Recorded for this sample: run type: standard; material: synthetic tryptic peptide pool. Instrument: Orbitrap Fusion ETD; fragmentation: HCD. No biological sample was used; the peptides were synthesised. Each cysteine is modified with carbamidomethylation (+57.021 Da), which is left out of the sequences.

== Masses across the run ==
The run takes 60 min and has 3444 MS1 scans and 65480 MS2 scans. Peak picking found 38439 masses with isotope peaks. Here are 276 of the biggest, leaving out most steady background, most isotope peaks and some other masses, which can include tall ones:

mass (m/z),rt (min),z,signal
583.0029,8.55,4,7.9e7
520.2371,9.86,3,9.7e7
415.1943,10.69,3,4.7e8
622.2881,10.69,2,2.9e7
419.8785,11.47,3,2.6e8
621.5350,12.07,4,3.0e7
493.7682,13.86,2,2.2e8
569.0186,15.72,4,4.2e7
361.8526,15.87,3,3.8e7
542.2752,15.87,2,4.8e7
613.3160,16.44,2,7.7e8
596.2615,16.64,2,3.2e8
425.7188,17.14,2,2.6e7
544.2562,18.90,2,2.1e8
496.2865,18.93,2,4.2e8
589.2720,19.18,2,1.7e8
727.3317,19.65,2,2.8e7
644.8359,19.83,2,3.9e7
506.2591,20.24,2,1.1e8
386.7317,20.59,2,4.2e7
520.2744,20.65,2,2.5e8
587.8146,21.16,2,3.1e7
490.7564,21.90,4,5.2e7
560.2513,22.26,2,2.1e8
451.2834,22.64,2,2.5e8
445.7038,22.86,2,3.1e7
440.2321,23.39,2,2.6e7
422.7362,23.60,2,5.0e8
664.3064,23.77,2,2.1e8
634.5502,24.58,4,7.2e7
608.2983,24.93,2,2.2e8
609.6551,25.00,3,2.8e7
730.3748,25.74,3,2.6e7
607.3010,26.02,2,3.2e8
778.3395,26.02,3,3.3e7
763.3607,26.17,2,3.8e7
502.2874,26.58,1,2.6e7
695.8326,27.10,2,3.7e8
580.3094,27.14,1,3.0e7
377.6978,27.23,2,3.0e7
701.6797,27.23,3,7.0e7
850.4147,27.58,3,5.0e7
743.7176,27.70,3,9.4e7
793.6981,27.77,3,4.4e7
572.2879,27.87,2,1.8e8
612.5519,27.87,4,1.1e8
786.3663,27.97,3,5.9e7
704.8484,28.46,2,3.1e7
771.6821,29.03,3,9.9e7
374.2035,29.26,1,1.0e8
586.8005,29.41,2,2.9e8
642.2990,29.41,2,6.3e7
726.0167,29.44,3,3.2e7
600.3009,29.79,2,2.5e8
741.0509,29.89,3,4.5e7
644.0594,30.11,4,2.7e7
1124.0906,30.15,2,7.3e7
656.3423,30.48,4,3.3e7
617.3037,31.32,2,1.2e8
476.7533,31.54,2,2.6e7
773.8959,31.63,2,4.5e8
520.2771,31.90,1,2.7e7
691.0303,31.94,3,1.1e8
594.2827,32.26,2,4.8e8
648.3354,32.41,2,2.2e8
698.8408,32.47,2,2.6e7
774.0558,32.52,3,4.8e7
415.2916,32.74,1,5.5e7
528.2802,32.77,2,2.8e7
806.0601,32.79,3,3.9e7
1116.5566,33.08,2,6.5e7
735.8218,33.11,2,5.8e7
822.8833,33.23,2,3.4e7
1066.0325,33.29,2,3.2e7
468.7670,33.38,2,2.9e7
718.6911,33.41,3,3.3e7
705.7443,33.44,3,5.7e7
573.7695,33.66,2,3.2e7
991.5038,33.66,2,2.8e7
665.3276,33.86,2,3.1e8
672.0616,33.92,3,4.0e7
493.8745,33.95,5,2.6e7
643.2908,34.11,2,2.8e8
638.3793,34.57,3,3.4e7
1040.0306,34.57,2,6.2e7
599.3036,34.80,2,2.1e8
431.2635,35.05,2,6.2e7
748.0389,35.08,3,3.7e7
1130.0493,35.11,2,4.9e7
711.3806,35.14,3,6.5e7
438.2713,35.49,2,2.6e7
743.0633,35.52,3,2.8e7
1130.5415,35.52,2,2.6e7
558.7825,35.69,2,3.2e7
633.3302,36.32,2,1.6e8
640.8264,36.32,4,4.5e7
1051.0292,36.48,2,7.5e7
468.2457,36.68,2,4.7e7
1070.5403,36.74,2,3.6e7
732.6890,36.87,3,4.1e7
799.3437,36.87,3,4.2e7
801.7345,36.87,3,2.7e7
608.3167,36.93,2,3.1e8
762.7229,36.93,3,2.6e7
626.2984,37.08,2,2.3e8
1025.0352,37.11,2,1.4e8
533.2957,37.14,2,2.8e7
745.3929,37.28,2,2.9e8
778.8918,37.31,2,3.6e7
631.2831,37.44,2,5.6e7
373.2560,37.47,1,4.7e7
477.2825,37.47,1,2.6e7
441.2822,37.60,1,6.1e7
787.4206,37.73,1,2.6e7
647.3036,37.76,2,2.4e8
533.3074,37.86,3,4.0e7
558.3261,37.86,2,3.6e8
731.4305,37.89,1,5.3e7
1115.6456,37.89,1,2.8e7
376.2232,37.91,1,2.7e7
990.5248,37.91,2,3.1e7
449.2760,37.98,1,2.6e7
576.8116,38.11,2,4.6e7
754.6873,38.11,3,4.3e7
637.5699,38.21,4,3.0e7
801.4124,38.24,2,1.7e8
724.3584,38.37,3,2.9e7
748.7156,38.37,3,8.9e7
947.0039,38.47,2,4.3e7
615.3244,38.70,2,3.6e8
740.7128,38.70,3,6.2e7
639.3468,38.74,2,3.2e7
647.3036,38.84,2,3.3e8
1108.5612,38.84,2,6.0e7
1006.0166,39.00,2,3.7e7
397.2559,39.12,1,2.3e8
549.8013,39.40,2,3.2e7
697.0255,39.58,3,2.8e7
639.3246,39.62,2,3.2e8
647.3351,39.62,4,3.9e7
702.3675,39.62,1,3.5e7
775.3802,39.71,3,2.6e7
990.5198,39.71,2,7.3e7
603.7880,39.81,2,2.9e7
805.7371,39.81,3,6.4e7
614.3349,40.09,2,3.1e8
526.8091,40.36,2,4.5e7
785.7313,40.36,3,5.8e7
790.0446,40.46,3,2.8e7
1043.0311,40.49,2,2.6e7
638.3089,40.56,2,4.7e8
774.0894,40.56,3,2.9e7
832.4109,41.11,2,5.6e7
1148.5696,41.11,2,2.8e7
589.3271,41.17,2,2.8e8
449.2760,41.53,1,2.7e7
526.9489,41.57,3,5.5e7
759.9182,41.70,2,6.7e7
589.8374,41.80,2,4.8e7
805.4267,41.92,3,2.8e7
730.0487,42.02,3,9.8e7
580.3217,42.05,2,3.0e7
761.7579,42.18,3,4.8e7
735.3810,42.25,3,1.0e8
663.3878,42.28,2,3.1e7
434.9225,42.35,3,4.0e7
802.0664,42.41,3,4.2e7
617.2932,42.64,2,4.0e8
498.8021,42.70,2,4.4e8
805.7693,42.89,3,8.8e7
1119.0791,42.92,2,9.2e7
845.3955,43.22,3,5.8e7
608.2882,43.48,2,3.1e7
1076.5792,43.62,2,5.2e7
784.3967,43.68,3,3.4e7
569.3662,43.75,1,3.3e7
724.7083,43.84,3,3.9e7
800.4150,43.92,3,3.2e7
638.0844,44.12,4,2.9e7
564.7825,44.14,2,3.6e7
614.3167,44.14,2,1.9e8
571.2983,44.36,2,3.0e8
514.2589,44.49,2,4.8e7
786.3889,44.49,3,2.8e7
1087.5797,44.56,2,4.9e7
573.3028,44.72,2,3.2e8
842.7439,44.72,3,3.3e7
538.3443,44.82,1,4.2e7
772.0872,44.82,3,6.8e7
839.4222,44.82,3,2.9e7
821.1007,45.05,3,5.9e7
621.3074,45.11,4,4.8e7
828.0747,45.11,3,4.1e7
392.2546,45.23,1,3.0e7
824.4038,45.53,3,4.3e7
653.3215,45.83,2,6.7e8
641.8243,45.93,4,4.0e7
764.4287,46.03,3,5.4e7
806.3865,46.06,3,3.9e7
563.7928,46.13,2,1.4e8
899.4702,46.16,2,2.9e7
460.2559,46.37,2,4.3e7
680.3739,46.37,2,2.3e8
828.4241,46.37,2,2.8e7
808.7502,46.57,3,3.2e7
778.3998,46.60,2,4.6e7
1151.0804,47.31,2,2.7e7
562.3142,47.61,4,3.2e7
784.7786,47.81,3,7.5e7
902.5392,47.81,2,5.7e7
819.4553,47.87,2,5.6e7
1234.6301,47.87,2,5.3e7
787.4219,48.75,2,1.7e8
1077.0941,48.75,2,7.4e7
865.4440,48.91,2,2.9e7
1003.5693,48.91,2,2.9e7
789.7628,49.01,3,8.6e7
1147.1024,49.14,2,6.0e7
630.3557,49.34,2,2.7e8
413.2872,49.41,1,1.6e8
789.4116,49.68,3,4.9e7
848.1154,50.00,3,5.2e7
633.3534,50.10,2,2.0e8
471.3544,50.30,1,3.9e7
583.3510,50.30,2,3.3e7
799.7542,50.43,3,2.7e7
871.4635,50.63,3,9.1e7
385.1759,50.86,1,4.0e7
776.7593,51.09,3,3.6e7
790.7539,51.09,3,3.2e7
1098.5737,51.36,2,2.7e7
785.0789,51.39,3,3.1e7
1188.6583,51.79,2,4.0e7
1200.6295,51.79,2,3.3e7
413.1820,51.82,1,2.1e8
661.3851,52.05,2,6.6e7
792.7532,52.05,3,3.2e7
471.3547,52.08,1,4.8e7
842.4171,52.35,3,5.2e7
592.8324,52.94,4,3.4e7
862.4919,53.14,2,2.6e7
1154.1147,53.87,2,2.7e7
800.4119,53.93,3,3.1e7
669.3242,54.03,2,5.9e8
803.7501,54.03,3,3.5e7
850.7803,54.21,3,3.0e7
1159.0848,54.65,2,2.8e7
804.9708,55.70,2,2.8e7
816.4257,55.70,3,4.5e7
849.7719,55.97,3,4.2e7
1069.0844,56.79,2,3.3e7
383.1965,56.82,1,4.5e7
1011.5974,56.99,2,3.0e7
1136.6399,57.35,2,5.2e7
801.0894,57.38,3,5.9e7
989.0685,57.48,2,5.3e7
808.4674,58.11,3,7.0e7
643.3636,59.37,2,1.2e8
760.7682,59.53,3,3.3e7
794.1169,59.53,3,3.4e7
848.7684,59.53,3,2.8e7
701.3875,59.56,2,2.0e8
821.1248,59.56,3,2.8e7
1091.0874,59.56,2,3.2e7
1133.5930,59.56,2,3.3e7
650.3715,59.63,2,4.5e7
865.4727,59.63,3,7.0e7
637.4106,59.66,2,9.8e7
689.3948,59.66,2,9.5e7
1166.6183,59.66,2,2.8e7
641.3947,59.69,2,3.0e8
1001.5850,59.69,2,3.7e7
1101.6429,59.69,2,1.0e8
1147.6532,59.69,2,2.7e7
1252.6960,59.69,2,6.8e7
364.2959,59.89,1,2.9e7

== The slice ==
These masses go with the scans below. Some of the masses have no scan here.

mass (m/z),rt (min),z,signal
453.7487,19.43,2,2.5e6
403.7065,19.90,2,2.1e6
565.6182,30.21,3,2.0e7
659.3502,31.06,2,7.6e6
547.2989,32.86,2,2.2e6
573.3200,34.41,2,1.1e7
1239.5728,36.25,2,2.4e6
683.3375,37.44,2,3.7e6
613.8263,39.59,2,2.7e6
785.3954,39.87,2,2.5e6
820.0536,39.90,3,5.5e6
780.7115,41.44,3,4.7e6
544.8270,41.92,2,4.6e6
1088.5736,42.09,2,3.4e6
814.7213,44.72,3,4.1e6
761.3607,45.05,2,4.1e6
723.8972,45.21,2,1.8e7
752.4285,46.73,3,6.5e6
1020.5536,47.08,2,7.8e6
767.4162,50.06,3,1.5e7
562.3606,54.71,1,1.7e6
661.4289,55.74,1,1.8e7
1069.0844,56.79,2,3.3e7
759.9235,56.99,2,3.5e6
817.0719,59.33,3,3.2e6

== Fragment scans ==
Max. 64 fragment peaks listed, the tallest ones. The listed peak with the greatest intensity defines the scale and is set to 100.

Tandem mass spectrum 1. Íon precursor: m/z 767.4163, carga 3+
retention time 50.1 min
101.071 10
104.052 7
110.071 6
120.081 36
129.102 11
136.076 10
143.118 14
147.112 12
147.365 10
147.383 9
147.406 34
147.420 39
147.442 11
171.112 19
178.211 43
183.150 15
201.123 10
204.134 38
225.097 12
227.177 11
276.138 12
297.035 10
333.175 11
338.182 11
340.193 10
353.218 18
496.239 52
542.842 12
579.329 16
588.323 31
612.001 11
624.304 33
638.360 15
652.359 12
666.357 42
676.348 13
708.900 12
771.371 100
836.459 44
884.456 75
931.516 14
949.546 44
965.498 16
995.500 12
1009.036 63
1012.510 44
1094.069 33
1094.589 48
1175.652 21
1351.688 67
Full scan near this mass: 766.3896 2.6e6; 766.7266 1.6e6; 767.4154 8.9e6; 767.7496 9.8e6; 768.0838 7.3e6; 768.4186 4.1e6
Top hit: LGLSLQSHLPELQLFQYEGK [secure]
What each peak is:
771.37: y6+
884.46: y7+
1351.69: y11+
1009.04: y17++
496.24: y4+
1094.59: y19++ isotope
1012.51: y8+
836.46: b8+
949.55: b9+
204.13: y2+
120.08: F immonium
624.30: y5+
1094.07: y19++
588.32: b11++
1175.65: b11+
171.11: b2+
353.22: b4-H2O+
579.33: b11-H2O++
965.50: y16++
143.12: a2+
931.52: b9-H2O+
676.35: y11++
708.90: b13++
276.14: FQ internal
147.11: y1+
995.50: y8-NH3+
225.10: SH internal
333.18: y3+
338.18: SHL internal
129.10: y1-H2O+
136.08: Y immonium
201.12: LS internal
101.07: Q immonium
110.07: H immonium

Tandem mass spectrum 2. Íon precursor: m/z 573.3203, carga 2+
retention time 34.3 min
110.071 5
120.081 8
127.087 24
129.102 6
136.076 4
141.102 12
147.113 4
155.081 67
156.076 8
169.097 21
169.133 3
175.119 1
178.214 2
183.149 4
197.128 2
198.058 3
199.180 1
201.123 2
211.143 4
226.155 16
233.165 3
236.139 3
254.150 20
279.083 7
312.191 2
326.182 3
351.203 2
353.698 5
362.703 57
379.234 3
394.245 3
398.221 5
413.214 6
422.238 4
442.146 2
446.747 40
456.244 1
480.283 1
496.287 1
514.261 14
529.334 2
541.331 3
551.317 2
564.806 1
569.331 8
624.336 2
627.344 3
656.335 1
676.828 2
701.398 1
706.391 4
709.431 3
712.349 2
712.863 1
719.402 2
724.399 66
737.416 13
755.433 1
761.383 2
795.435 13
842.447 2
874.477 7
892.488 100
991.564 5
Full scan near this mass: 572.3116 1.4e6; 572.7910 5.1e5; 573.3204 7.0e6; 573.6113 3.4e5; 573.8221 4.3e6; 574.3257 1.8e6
Top hit: GPVPAPLTSGLH [secure]
What each peak is:
892.49: y9+
155.08: b2+
724.40: y7+
362.70: y7++
446.75: y9++
127.09: a2+
169.10: PA internal
254.15: b3+
226.16: a3+
514.26: y5+
795.44: y8+
141.10: PA-CO internal
569.33: PLTSGL internal
156.08: y1+
874.48: y9-H2O+
413.21: y4+
991.56: y10+
398.22: y8++
353.70: y7-H2O++
110.07: H immonium
183.15: PL-CO internal
422.24: b5+
211.14: PL internal
706.39: y7-H2O+
394.25: a5+
627.34: y6+
169.13: PV-CO internal
379.23: PAPL internal
326.18: y3+
236.14: b3-H2O+
351.20: b4+
197.13: PV internal
312.19: PLT internal
480.28: PAPLT internal
496.29: y10++
564.81: prec-NH3++
456.24: PLTSG internal

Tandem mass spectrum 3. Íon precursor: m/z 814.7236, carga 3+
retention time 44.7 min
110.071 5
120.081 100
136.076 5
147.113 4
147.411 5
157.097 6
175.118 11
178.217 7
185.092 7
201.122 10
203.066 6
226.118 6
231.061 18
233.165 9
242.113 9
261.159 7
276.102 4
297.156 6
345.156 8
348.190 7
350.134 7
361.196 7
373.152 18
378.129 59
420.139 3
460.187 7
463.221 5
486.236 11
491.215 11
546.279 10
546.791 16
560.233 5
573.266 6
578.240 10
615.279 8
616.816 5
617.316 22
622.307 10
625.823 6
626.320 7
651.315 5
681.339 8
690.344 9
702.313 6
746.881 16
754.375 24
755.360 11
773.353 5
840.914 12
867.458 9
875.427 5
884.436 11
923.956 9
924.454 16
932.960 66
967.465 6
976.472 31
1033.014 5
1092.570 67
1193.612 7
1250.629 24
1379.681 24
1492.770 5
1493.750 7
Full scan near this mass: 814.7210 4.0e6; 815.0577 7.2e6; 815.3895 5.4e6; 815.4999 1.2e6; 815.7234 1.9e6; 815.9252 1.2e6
Top hit: DDFLSPSGMIEGTPQLHANAWR [secure]
What each peak is:
120.08: F immonium
1092.57: y9+
932.96: y17++
378.13: b3+
976.47: y18++
1250.63: y11+
754.38: y6+
1379.68: y12+
617.32: y5+
373.15: PSGM internal
231.06: b2+
746.88: y13++
546.79: y9++
924.45: y17-NH3++
840.91: y15++
175.12: y1+
486.24: PSGMI internal
884.44: y16++
491.22: b4+
546.28: y4+
201.12: LS internal
578.24: b5+
867.46: y7+
233.17: FL-CO internal
923.96: y17-H2O++
690.34: y12++
242.11: PSG internal
615.28: PSGMIE internal
681.34: y12-H2O++
261.16: FL internal
350.13: a3+
1193.61: y10+
361.20: y2+
1493.75: y13+ isotope
185.09: SP internal
348.19: FLS internal
626.32: y11++ isotope
157.10: SP-CO internal
625.82: y11++
226.12: PQ internal
967.47: y18-H2O++
203.07: a2+
875.43: y16-H2O++
463.22: a4+
1492.77: y13+
560.23: b5-H2O+
110.07: H immonium
1033.01: y19++
616.82: y11-H2O++
276.10: SGM internal

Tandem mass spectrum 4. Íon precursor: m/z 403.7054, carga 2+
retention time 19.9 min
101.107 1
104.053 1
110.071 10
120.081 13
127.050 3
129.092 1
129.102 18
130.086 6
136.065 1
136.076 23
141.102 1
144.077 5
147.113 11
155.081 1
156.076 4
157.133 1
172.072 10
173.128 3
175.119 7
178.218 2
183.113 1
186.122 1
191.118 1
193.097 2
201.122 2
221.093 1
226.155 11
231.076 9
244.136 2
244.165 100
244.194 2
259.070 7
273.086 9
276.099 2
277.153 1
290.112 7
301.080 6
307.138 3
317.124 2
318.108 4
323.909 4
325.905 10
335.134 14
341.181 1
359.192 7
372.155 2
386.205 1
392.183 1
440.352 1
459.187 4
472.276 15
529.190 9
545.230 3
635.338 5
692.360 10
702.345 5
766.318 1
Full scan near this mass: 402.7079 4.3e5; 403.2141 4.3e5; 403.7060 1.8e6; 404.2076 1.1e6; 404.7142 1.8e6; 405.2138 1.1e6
Top hit: NGYLDPK [secure]
What each peak is:
244.17: y2+
136.08: Y immonium
129.10: y1-H2O+
472.28: y4+
335.13: b3+
226.16: y2-H2O+
147.11: y1+
172.07: b2+
692.36: y6+
359.19: y3+
130.09: y1-NH3+
635.34: y5+
144.08: a2+
318.11: b3-NH3+
545.23: b5-H2O+
307.14: a3+
193.10: GY-CO internal
317.12: b3-H2O+
221.09: GY internal
341.18: y3-H2O+
392.18: YLD internal
101.11: K immonium
277.15: YL internal

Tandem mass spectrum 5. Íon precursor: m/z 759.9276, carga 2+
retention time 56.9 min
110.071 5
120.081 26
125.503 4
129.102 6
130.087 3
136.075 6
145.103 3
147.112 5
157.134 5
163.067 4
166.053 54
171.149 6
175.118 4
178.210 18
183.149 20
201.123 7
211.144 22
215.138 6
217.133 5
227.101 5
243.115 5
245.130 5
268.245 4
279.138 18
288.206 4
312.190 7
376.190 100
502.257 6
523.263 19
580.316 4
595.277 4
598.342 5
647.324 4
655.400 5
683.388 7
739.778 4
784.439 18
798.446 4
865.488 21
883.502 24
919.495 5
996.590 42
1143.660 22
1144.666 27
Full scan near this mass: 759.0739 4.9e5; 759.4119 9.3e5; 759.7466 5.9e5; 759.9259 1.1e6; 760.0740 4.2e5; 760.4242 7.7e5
Top hit: VVSLFHTVIFPLM(+15.99) [probable]
What each peak is:
376.19: y3+
166.05: y1+
996.59: b9+
1144.67: b10+ isotope
120.08: F immonium
883.50: b8+
1143.66: b10+
211.14: PL internal
865.49: b8-H2O+
183.15: PL-CO internal
523.26: y4+
279.14: y2+
784.44: b7+
312.19: y3-CH4SO+
201.12: SL internal
683.39: b6+
215.14: y2-CH4SO+
171.15: a2+
655.40: a6+
217.13: FP-CO internal
110.07: H immonium
245.13: FP internal

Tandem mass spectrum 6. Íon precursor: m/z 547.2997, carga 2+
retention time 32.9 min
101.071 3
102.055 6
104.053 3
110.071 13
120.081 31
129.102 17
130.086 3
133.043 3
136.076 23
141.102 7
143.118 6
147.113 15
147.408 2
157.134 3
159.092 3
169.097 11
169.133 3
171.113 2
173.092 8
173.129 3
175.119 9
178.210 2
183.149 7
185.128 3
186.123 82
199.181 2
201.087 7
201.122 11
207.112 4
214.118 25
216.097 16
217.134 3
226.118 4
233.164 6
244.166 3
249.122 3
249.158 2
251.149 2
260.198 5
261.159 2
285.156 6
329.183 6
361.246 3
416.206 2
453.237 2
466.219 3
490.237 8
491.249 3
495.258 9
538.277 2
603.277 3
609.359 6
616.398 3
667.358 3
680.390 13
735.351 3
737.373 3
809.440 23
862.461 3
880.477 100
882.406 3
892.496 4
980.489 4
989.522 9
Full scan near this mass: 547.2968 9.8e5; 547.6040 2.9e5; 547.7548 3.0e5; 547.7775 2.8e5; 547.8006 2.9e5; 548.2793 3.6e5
Top hit: NVAEATFTLK [secure]
What each peak is:
880.48: y8+
186.12: a2+
120.08: F immonium
214.12: b2+
809.44: y7+
129.10: y1-H2O+
147.11: y1+
173.09: AT internal
201.09: AE internal
285.16: b3+
143.12: VA-CO internal
609.36: y5+
102.06: E immonium
260.20: y2+
361.25: y3+
862.46: y8-H2O+
130.09: y1-NH3+
249.12: TF internal
171.11: VA internal

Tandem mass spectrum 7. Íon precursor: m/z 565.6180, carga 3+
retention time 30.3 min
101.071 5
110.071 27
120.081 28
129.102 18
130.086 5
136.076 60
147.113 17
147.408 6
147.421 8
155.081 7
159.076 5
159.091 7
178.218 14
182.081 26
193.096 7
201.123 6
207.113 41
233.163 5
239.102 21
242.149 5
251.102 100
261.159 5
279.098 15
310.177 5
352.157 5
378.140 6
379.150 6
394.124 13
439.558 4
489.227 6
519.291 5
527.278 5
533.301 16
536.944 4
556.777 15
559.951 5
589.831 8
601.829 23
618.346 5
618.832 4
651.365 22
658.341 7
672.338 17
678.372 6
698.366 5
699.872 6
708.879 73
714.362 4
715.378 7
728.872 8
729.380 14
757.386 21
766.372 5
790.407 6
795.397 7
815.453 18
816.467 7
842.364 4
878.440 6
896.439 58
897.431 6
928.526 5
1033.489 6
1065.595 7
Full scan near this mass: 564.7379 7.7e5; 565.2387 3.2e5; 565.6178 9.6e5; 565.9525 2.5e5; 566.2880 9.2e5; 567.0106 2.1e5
Top hit: DYDVHHLHRGLLGY [secure]
What each peak is:
251.10: a2+
708.88: y12++
136.08: Y immonium
110.07: H immonium
182.08: y1+
601.83: y10++
651.37: y11++
239.10: y2+
757.39: b13++
815.45: y7+
672.34: b11++
533.30: y9++
279.10: b2+
729.38: b12++ isotope
394.12: b3+
728.87: b12++
1065.60: y9+
816.47: y7+ isotope
699.87: y12-H2O++
790.41: y13++
489.23: DVHH internal
352.16: DVH internal
928.53: y8+
527.28: y13+++

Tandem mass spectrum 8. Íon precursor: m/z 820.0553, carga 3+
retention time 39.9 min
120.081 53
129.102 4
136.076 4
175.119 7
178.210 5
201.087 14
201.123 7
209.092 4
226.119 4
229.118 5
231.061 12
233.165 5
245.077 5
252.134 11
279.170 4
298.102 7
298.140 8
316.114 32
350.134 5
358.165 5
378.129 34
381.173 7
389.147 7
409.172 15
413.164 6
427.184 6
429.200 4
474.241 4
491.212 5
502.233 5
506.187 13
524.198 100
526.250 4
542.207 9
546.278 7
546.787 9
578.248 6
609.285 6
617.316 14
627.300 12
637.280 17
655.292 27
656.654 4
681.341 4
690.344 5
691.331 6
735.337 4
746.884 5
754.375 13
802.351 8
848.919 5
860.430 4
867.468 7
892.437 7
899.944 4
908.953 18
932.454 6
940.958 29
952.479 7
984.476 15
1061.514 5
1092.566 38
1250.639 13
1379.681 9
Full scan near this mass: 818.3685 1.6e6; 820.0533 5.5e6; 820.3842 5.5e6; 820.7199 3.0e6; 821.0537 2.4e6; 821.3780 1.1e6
Compared with scan 3, the neutral mass is about 16.00 Da heavier. Recurring here: scan 3's y6+, y7+, y9+, y9++, y11+, y12+, y12++ and y13++. Shifted by that mass, divided by the ion's charge: scan 3's y15++ to 848.92, y16++ to 892.44, y17++ to 940.96, y18++ to 984.48.
Top hit: DDFLSPSGM(+15.99)IEGTPQLHANAWR [secure]
What each peak is:
120.08: F immonium
1092.57: y9+
378.13: b3+
940.96: y17++
908.95: y17-CH4SO++
984.48: y18++
617.32: y5+
754.38: y6+
1250.64: y11+
231.06: b2+
546.79: y9++
1379.68: y12+
952.48: y18-CH4SO++
389.15: PSGM(+15.99) internal
201.12: LS internal
546.28: y4+
175.12: y1+
892.44: y16++
867.47: y7+
932.45: y17-NH3++
578.25: b5+
848.92: y15++
491.21: b4+
350.13: a3+
502.23: PSGM(+15.99)I internal
690.34: y12++
746.88: y13++
226.12: PQ internal
681.34: y12-H2O++
860.43: y16-CH4SO++

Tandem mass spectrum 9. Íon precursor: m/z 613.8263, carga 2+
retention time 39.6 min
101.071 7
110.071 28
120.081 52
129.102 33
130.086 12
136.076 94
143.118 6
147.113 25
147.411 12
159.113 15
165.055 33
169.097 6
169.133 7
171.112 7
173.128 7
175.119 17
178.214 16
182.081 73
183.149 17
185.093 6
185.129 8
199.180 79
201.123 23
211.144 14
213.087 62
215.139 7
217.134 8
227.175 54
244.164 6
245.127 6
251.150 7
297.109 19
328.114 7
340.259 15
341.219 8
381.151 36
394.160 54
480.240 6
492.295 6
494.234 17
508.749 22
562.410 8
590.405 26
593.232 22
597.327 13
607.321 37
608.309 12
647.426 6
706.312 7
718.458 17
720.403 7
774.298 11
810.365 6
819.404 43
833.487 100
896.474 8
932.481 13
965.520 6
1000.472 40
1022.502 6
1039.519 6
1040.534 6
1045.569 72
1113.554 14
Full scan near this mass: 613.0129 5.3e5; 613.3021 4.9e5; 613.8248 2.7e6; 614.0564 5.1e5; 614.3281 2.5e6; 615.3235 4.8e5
Top hit: LLLLHGADPDY [secure]
What each peak is:
833.49: b8+
136.08: Y immonium
199.18: a2+
182.08: y1+
1045.57: b10+
213.09: DP internal
394.16: y3+
227.18: b2+
1000.47: y9+
381.15: HGAD internal
110.07: H immonium
590.41: b5+
297.11: y2+
718.46: b7+
340.26: b3+
1113.55: y10+
774.30: y7+
562.41: a5+
251.15: LH internal
328.11: DPD internal
185.09: DP-CO internal
647.43: b6+

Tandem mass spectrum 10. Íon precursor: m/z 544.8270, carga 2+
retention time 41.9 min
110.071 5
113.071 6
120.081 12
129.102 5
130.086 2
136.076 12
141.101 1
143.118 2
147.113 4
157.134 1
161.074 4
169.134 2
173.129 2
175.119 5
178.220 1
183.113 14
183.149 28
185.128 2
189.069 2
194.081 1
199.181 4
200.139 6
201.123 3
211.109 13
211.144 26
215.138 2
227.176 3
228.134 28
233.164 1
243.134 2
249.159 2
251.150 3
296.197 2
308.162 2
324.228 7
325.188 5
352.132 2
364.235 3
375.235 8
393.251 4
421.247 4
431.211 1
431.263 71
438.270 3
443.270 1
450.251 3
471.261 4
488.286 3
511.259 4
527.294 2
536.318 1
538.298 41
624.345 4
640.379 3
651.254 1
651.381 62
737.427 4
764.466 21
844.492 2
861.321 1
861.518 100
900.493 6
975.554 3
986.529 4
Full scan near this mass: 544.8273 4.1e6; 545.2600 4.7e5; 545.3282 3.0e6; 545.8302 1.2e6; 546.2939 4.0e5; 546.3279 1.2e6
Top hit: LNPLIYSLR [uncertain]; else LNPIIYSLR [outside chance]; else LNPILYSLR [outside chance]; else LNPLLYSLR [outside chance]
These differ only by I and L, which have the same mass.
What each peak is for the first candidate:
861.52: y7+
431.26: y7++
651.38: y5+
538.30: y4+
228.13: b2+
183.15: PL-CO internal
211.14: PL internal
764.47: y6+
183.11: SL-H2O internal
211.11: b2-NH3+
136.08: Y immonium
375.24: y3+
324.23: PLI internal
200.14: a2+
175.12: y1+
325.19: b3+
421.25: b4-NH3+
199.18: LI-CO internal
227.18: LI internal
201.12: SL internal
438.27: b4+
975.55: y8+
488.29: y8++
308.16: b3-NH3+
173.13: SL-CO internal
844.49: y7-NH3+
536.32: prec-NH3++

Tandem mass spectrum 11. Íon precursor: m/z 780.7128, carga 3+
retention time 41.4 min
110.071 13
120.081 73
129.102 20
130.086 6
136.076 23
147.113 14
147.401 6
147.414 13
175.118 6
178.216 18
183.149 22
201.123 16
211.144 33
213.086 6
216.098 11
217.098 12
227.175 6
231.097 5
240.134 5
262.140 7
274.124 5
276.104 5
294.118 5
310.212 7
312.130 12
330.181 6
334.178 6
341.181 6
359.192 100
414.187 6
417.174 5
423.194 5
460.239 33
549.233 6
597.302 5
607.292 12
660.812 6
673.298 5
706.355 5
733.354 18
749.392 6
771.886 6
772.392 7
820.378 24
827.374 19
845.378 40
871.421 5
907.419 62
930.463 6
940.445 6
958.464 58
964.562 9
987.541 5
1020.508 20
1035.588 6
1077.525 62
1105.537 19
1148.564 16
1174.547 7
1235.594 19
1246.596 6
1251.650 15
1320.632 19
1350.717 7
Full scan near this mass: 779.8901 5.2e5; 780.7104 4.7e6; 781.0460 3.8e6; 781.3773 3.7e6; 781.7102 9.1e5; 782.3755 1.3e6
Top hit: SSHPTYTALFSAGLSSCITPDK [secure]
What each peak is:
359.19: y3+
120.08: F immonium
907.42: y8+
1077.53: y10+
958.46: b9+
845.38: b8+
460.24: y4+
820.38: y7+
136.08: Y immonium
129.10: y1-H2O+
1020.51: y9+
1235.59: y12+
1320.63: b13+
1105.54: b10+
827.37: b8-H2O+
733.35: y6+
201.12: LS internal
1148.56: y11+
147.11: y1+
110.07: H immonium
312.13: b3+
216.10: SAG internal
262.14: y2+
1174.55: b11-H2O+
130.09: y1-NH3+
341.18: y3-H2O+
940.45: b9-H2O+
213.09: PD internal
930.46: a9+
414.19: b8-H2O++
660.81: b13++
423.19: b8++
673.30: b6+
294.12: b3-H2O+
274.12: CI internal

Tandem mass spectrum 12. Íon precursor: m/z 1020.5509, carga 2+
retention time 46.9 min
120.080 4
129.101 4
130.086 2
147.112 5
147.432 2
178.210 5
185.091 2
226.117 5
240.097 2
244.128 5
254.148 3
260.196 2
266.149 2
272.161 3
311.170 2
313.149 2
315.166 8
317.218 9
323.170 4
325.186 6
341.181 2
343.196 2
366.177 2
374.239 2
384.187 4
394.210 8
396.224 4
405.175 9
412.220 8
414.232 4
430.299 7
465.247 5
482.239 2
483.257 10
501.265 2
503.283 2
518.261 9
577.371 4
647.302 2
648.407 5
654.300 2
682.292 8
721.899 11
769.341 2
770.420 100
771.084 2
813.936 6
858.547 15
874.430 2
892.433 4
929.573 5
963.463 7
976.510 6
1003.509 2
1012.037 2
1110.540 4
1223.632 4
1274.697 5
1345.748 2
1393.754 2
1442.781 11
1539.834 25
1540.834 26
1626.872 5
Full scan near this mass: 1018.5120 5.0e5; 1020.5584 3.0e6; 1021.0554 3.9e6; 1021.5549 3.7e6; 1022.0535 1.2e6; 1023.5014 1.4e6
Top hit: VATAASPPAGCQAPIAFLGLK [secure]
What each peak is:
770.42: y15++
1540.83: y15+ isotope
1539.83: y15+
858.55: y8+
1442.78: y14+
721.90: y14++
483.26: b6-H2O+
317.22: y3+
315.17: ATAA internal
430.30: y4+
325.19: b4-H2O+
813.94: y16++
1274.70: y12+
226.12: PAG internal
1626.87: y16+
244.13: ATA internal
147.11: y1+
929.57: y9+
648.41: y6+
577.37: y5+
120.08: F immonium
323.17: PPAG internal
414.23: b5+
396.22: b5-H2O+
129.10: y1-H2O+
272.16: b3+
254.15: b3-H2O+
1345.75: y13+
260.20: y2+
343.20: b4+
185.09: SP internal
266.15: PPA internal
1012.04: prec-NH3++
501.27: b6+
130.09: y1-NH3+

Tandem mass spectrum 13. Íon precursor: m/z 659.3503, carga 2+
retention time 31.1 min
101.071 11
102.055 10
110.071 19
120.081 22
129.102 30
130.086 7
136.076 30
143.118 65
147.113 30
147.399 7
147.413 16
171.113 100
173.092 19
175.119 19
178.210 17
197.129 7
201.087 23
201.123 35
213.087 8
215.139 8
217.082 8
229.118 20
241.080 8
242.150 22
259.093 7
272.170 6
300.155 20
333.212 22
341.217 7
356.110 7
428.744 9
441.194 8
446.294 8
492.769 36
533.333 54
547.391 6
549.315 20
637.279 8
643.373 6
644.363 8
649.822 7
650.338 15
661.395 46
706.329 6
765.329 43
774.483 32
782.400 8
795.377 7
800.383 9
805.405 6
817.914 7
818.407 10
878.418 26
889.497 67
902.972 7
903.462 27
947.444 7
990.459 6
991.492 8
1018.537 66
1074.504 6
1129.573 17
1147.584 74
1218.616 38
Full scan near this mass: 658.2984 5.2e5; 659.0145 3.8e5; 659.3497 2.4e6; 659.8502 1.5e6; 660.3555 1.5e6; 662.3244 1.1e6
Top hit: VAEEDLQSLSVK [secure]
What each peak is:
171.11: b2+
1147.58: y10+
889.50: y8+
1018.54: y9+
143.12: a2+
533.33: y5+
661.40: y6+
1218.62: y11+
201.12: SL internal
774.48: y7+
147.11: y1+
129.10: y1-H2O+
201.09: AE internal
242.15: LQ internal
333.21: y3+
229.12: DL internal
300.16: b3+
173.09: AE-CO internal
1129.57: y10-H2O+
650.34: prec-H2O++
101.07: Q immonium
102.06: E immonium
241.08: EE-H2O internal
446.29: y4+
644.36: y6-NH3+
130.09: y1-NH3+
259.09: EE internal
643.37: y6-H2O+

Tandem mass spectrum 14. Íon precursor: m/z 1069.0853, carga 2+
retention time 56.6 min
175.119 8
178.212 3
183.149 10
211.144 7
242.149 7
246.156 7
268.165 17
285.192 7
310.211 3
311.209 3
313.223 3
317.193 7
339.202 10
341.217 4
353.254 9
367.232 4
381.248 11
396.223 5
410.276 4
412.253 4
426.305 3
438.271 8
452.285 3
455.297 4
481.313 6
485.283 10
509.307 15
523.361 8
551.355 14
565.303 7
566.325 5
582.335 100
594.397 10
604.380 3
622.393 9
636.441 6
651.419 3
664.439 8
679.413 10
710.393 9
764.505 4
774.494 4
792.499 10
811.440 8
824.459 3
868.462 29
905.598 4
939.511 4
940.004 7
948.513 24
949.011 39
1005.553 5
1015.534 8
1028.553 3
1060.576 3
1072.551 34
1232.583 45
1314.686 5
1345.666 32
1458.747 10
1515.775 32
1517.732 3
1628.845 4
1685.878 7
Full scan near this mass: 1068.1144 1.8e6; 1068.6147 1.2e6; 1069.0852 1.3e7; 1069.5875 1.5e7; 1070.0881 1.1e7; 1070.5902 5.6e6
Top hit: GALPLGLGLLCGFGTQPPAAAR [secure]
What each peak is:
582.34: y6+
1232.58: y12+
949.01: y19++ isotope
1072.55: y11+
1345.67: y13+
1515.78: y15+
868.46: y9+
948.51: y19++
268.17: PLG internal
509.31: b6+
551.36: PLGLGL internal
381.25: LPLG internal
183.15: LP-CO internal
485.28: y5+
679.41: b8+
594.40: a7+
1458.75: y14+
339.20: b4+
792.50: b9+
710.39: y7+
622.39: b7+
438.27: PLGLG internal
1015.53: y10+
811.44: y8+
175.12: y1+
1685.88: y17+
211.14: LP internal
317.19: y3+
940.00: y19-NH3++
246.16: y2+
565.30: y6-NH3+
242.15: b3+
481.31: a6+
1628.85: y16+
341.22: LGLG internal
939.51: y19-H2O++
764.51: a9+
311.21: a4+
604.38: b7-H2O+
452.29: b5+
651.42: a8+
1060.58: prec-NH3++

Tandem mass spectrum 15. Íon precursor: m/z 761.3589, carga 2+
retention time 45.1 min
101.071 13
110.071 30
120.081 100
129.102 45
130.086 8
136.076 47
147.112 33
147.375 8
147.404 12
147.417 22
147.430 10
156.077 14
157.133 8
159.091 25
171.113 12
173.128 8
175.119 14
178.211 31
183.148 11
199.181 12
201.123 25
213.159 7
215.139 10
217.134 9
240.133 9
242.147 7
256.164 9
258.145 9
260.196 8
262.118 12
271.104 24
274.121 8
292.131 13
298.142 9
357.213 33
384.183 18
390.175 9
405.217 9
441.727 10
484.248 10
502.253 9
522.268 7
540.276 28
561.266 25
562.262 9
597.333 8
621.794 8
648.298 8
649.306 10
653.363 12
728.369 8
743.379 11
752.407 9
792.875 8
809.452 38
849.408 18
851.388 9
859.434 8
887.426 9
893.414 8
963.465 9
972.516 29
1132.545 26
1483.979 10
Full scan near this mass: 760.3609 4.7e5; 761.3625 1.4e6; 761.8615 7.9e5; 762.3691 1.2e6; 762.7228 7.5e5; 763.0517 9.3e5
Top hit: FNQCYGVLGVLDH [secure]
What each peak is:
120.08: F immonium
136.08: Y immonium
809.45: y8+
110.07: H immonium
972.52: y9+
540.28: y5+
1132.55: y10+
271.10: y2+
384.18: y3+
156.08: y1+
101.07: Q immonium
262.12: b2+
653.36: y6+
171.11: LG internal
390.18: b3+
621.79: y11-H2O++
213.16: VL internal
522.27: y5-H2O+

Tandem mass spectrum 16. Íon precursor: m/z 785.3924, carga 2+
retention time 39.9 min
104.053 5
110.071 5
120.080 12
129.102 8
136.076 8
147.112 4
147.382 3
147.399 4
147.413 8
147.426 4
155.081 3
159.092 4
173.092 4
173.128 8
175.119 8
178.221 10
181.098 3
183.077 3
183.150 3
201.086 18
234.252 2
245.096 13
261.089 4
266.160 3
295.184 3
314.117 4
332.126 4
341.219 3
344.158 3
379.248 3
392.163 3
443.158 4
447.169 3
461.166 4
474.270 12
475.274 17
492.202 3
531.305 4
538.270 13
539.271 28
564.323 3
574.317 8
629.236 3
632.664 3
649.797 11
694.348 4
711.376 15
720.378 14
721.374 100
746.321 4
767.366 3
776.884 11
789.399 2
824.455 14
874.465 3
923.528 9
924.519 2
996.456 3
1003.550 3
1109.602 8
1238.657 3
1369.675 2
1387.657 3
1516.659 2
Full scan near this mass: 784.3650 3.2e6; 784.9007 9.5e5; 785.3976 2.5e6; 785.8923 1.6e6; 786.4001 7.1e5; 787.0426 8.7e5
Top hit: EAMEWVIHKLNAE [secure]
What each peak is:
201.09: b2+
711.38: y6+
824.46: y7+
776.88: prec-NH3++
923.53: y8+
1109.60: y9+
574.32: y5+
110.07: H immonium
104.05: M immonium
746.32: b6+
461.17: b4+
694.35: y6-NH3+
314.12: b3-H2O+
159.09: W immonium
173.09: a2+
332.13: b3+
443.16: b4-H2O+
379.25: IHK internal
183.08: b2-H2O+
629.24: b5-H2O+
1238.66: y10+
447.17: MEW internal
996.46: b8+
1369.68: y11+
924.52: y8+ isotope

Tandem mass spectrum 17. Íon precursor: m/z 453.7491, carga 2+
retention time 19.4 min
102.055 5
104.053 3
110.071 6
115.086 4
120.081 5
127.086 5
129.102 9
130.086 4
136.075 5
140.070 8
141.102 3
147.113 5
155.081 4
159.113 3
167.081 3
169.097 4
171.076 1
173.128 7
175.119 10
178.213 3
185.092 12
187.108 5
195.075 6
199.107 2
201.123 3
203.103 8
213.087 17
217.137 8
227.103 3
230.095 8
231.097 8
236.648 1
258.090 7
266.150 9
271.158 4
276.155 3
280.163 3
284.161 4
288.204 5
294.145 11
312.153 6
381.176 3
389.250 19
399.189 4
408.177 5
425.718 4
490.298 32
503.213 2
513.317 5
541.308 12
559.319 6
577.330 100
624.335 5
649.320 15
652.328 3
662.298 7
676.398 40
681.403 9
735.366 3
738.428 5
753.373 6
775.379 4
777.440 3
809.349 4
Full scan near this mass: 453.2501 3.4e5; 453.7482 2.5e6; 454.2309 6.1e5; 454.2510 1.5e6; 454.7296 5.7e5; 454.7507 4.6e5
Top hit: ETVSTTLR [secure]
What each peak is:
577.33: y5+
676.40: y6+
490.30: y4+
389.25: y3+
213.09: b2-H2O+
175.12: y1+
231.10: b2+
203.10: a2+
173.13: TV-CO internal
312.15: b3-H2O+
559.32: y5-H2O+
102.06: a1+
288.20: y2+
187.11: VS internal
169.10: VS-H2O internal
399.19: b4-H2O+
777.44: y7+
159.11: VS-CO internal
201.12: TV internal
280.16: y5-H2O++
236.65: y4-H2O++

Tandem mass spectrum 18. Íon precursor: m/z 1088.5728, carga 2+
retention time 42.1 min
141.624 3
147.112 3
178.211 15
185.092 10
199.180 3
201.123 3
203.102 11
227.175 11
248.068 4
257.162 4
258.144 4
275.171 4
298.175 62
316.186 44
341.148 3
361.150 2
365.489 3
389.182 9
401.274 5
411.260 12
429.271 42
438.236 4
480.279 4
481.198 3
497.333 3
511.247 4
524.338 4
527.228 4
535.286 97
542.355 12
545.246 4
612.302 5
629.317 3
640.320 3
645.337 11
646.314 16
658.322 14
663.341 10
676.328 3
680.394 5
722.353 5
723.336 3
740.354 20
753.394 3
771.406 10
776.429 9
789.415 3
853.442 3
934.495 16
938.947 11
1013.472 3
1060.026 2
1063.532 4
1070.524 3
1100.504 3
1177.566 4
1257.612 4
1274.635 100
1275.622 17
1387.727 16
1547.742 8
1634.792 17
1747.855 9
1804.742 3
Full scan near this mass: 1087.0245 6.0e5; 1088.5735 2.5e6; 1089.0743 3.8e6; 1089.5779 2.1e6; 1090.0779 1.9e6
Top hit: TTIIISCLPNEGTLQPYQK [secure]
What each peak is:
1274.64: y11+
535.29: y4+
298.18: b3-H2O+
316.19: b3+
429.27: b4+
1275.62: y11+ isotope
1634.79: y14+
1387.73: y12+
646.31: y5-NH3+
934.50: y8+
411.26: b4-H2O+
542.36: b5+
227.18: II internal
203.10: b2+
663.34: y5+
771.41: b7-H2O+
185.09: b2-H2O+
389.18: QPY internal
1747.86: y15+
776.43: y6+
1547.74: y13+
612.30: PNEGTL internal
401.27: a4+
258.14: y2-NH3+
1257.61: y11-NH3+
275.17: y2+
257.16: y2-H2O+
438.24: y3+
524.34: b5-H2O+
248.07: SC internal
1063.53: y9+
1177.57: y10+
789.42: b7+
629.32: y11-NH3++
341.15: PNE internal
199.18: II-CO internal
147.11: y1+
201.12: IS internal
361.15: ISC internal

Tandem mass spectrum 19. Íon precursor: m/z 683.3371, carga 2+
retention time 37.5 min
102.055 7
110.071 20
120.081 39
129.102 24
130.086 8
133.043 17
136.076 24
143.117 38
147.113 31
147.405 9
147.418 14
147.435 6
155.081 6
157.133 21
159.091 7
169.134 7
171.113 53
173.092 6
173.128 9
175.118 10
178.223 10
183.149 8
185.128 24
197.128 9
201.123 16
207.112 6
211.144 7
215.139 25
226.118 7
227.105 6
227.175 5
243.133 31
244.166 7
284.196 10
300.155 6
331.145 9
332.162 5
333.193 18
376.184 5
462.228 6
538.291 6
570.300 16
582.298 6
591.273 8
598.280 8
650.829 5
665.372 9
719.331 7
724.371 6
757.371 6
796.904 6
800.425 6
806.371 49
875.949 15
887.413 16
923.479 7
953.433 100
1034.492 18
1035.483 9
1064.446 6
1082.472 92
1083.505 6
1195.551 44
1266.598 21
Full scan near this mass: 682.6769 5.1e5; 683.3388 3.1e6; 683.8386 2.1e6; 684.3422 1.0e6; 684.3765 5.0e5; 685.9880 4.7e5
Top hit: VAIEFSQEEWK [secure]
What each peak is:
953.43: y7+
1082.47: y8+
171.11: b2+
806.37: y6+
1195.55: y9+
120.08: F immonium
143.12: a2+
243.13: IE internal
147.11: y1+
215.14: IE-CO internal
185.13: AI internal
129.10: y1-H2O+
157.13: AI-CO internal
1266.60: y10+
333.19: y2+
887.41: b8-NH3+
284.20: b3+
598.28: y9++
591.27: y4+
130.09: y1-NH3+
159.09: W immonium
102.06: E immonium
719.33: y5+
462.23: y3+
757.37: b7-H2O+
1064.45: y8-H2O+

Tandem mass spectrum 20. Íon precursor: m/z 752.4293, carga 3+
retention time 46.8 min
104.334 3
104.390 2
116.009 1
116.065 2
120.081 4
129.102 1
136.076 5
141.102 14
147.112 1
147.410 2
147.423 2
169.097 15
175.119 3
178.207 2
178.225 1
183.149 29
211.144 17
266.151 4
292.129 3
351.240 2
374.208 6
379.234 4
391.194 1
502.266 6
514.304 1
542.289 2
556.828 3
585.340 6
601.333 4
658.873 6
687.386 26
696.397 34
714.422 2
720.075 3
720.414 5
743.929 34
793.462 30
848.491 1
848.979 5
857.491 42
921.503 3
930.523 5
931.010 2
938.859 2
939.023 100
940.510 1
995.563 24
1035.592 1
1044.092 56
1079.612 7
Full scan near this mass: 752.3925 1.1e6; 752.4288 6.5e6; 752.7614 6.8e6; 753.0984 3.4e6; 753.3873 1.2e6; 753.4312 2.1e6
Top hit: PAPIYQVLGFGPRSQGVILSR [secure]
What each peak is:
939.02: y17++
1044.09: y19++
857.49: y16++
743.93: y14++
696.40: y19+++
793.46: y15++
183.15: PI-CO internal
687.39: y13++
995.56: y18++
211.14: PI internal
169.10: b2+
141.10: a2+
1079.61: y20++
585.34: y11++
658.87: y12++
502.27: PIYQ internal
374.21: PIY internal
848.98: y16-NH3++
136.08: Y immonium
720.41: y20+++ isotope
266.15: b3+
601.33: PIYQV internal
379.23: b4+
120.08: F immonium
292.13: YQ internal
175.12: y1+
556.83: y10++
720.08: y20+++
351.24: a4+
714.42: PIYQVL internal
848.49: y16-H2O++
391.19: YQV internal

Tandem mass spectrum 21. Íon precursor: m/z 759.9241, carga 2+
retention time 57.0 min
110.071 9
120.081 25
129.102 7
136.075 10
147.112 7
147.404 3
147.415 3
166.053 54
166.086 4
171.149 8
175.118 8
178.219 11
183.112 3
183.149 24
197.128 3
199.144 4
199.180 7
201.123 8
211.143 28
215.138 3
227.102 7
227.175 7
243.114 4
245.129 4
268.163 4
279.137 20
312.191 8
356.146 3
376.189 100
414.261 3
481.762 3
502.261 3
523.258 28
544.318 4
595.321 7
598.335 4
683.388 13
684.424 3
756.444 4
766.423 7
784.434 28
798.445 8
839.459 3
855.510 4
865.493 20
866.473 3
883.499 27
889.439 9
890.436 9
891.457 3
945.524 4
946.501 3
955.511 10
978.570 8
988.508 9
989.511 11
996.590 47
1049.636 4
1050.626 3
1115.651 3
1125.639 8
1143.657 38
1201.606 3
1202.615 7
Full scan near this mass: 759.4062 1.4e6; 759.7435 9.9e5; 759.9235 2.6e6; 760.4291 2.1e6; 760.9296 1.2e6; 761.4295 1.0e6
The same precursor as scan 5 and at about the same time. The peaks in common include that scan's b7+, b8+, b9+, b10+, y1+, y2+, y3+ and y4+.
Top hit: VVSLFHTVIFPLM(+15.99) [secure]
What each peak is:
376.19: y3+
166.05: y1+
996.59: b9+
1143.66: b10+
523.26: y4+
211.14: PL internal
784.43: b7+
883.50: b8+
120.08: F immonium
183.15: PL-CO internal
279.14: y2+
865.49: b8-H2O+
683.39: b6+
955.51: y8-H2O+
110.07: H immonium
201.12: SL internal
978.57: b9-H2O+
1125.64: b10-H2O+
312.19: y3-CH4SO+
171.15: a2+
766.42: b7-H2O+
268.16: b3-H2O+
245.13: FP internal
199.14: b2+
756.44: a7+
855.51: a8+
1115.65: a10+
215.14: y2-CH4SO+
183.11: SL-H2O internal

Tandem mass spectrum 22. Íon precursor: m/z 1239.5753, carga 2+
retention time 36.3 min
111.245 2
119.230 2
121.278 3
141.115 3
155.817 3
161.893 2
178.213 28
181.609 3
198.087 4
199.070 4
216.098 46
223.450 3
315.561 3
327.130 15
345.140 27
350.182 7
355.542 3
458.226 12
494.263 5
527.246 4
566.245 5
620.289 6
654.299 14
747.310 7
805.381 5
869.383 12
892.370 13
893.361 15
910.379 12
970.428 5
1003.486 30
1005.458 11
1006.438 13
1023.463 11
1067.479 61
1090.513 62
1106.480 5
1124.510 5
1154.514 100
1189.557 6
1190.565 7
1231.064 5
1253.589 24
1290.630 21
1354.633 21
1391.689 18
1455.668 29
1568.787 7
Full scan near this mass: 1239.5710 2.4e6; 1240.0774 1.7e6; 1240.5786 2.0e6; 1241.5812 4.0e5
Top hit: NTELSSDYLTTVSPTSQCSM(+15.99)LK [secure]
What each peak is:
1154.51: y10+
1090.51: y10-CH4SO+
1067.48: y9+
216.10: b2+
1003.49: y9-CH4SO+
1455.67: y13+
345.14: b3+
1253.59: y11+
1354.63: y12+
1290.63: y12-CH4SO+
1391.69: y13-CH4SO+
893.36: b8-NH3+
327.13: b3-H2O+
654.30: y5+
892.37: b8-H2O+
1006.44: b9-NH3+
458.23: b4+
910.38: b8+
869.38: y7+
1023.46: b9+
1005.46: b9-H2O+
1568.79: y14+
747.31: b7+
805.38: y7-CH4SO+
494.26: y4+
1106.48: b10-H2O+
1124.51: b10+
1231.06: prec-NH3++
970.43: y8+
198.09: b2-H2O+
527.25: b5-H2O+
199.07: b2-NH3+

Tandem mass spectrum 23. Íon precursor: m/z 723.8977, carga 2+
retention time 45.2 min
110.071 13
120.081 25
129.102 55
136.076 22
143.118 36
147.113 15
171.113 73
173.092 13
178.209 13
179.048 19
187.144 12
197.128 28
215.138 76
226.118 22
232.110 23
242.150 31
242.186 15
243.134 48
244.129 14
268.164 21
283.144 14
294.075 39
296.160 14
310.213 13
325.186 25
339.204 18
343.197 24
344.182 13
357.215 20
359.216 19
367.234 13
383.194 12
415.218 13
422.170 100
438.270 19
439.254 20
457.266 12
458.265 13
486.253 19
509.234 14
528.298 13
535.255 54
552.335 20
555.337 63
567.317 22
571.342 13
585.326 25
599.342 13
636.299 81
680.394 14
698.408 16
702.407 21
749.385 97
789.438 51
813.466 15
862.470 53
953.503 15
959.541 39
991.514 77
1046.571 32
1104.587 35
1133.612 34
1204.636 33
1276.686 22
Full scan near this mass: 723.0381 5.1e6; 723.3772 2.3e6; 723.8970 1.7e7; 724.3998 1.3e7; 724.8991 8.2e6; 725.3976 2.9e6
Top hit: VAATLEILTLKDC [secure]
What each peak is:
422.17: y3+
749.39: y6+
636.30: y5+
991.51: y8+
215.14: TL internal
171.11: b2+
535.26: y4+
862.47: y7+
243.13: LE internal
294.08: y2+
143.12: a2+
1104.59: y9+
242.15: b3+
197.13: TL-H2O internal
585.33: b6+
325.19: b4-H2O+
343.20: b4+
567.32: b6-H2O+
1276.69: y11+
357.22: LKD internal
179.05: y1+
438.27: b5-H2O+
698.41: b7+
242.19: LK internal
680.39: b7-H2O+
244.13: KD internal
344.18: TLE internal
458.27: TLKD internal
415.22: ATLE internal
173.09: AT internal
187.14: TL-CO internal
457.27: TLEI internal

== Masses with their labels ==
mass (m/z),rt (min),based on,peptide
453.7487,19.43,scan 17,ETVSTTLR
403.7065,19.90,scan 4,NGYLDPK
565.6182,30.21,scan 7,DYDVHHLHRGLLGY
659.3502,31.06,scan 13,VAEEDLQSLSVK
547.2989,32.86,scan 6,NVAEATFTLK
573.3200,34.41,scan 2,GPVPAPLTSGLH
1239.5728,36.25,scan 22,NTELSSDYLTTVSPTSQCSM(+15.99)LK
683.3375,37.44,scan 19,VAIEFSQEEWK
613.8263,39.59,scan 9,LLLLHGADPDY
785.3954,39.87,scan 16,EAMEWVIHKLNAE
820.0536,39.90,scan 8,DDFLSPSGM(+15.99)IEGTPQLHANAWR
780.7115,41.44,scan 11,SSHPTYTALFSAGLSSCITPDK
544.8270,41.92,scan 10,LNPLIYSLR (I or L uncertain)
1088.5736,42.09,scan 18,TTIIISCLPNEGTLQPYQK
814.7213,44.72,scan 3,DDFLSPSGMIEGTPQLHANAWR
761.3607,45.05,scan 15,FNQCYGVLGVLDH
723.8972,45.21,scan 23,VAATLEILTLKDC
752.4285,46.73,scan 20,PAPIYQVLGFGPRSQGVILSR
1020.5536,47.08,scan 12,VATAASPPAGCQAPIAFLGLK
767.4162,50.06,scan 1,LGLSLQSHLPELQLFQYEGK
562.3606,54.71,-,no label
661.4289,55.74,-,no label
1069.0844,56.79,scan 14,GALPLGLGLLCGFGTQPPAAAR
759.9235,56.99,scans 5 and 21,VVSLFHTVIFPLM(+15.99)
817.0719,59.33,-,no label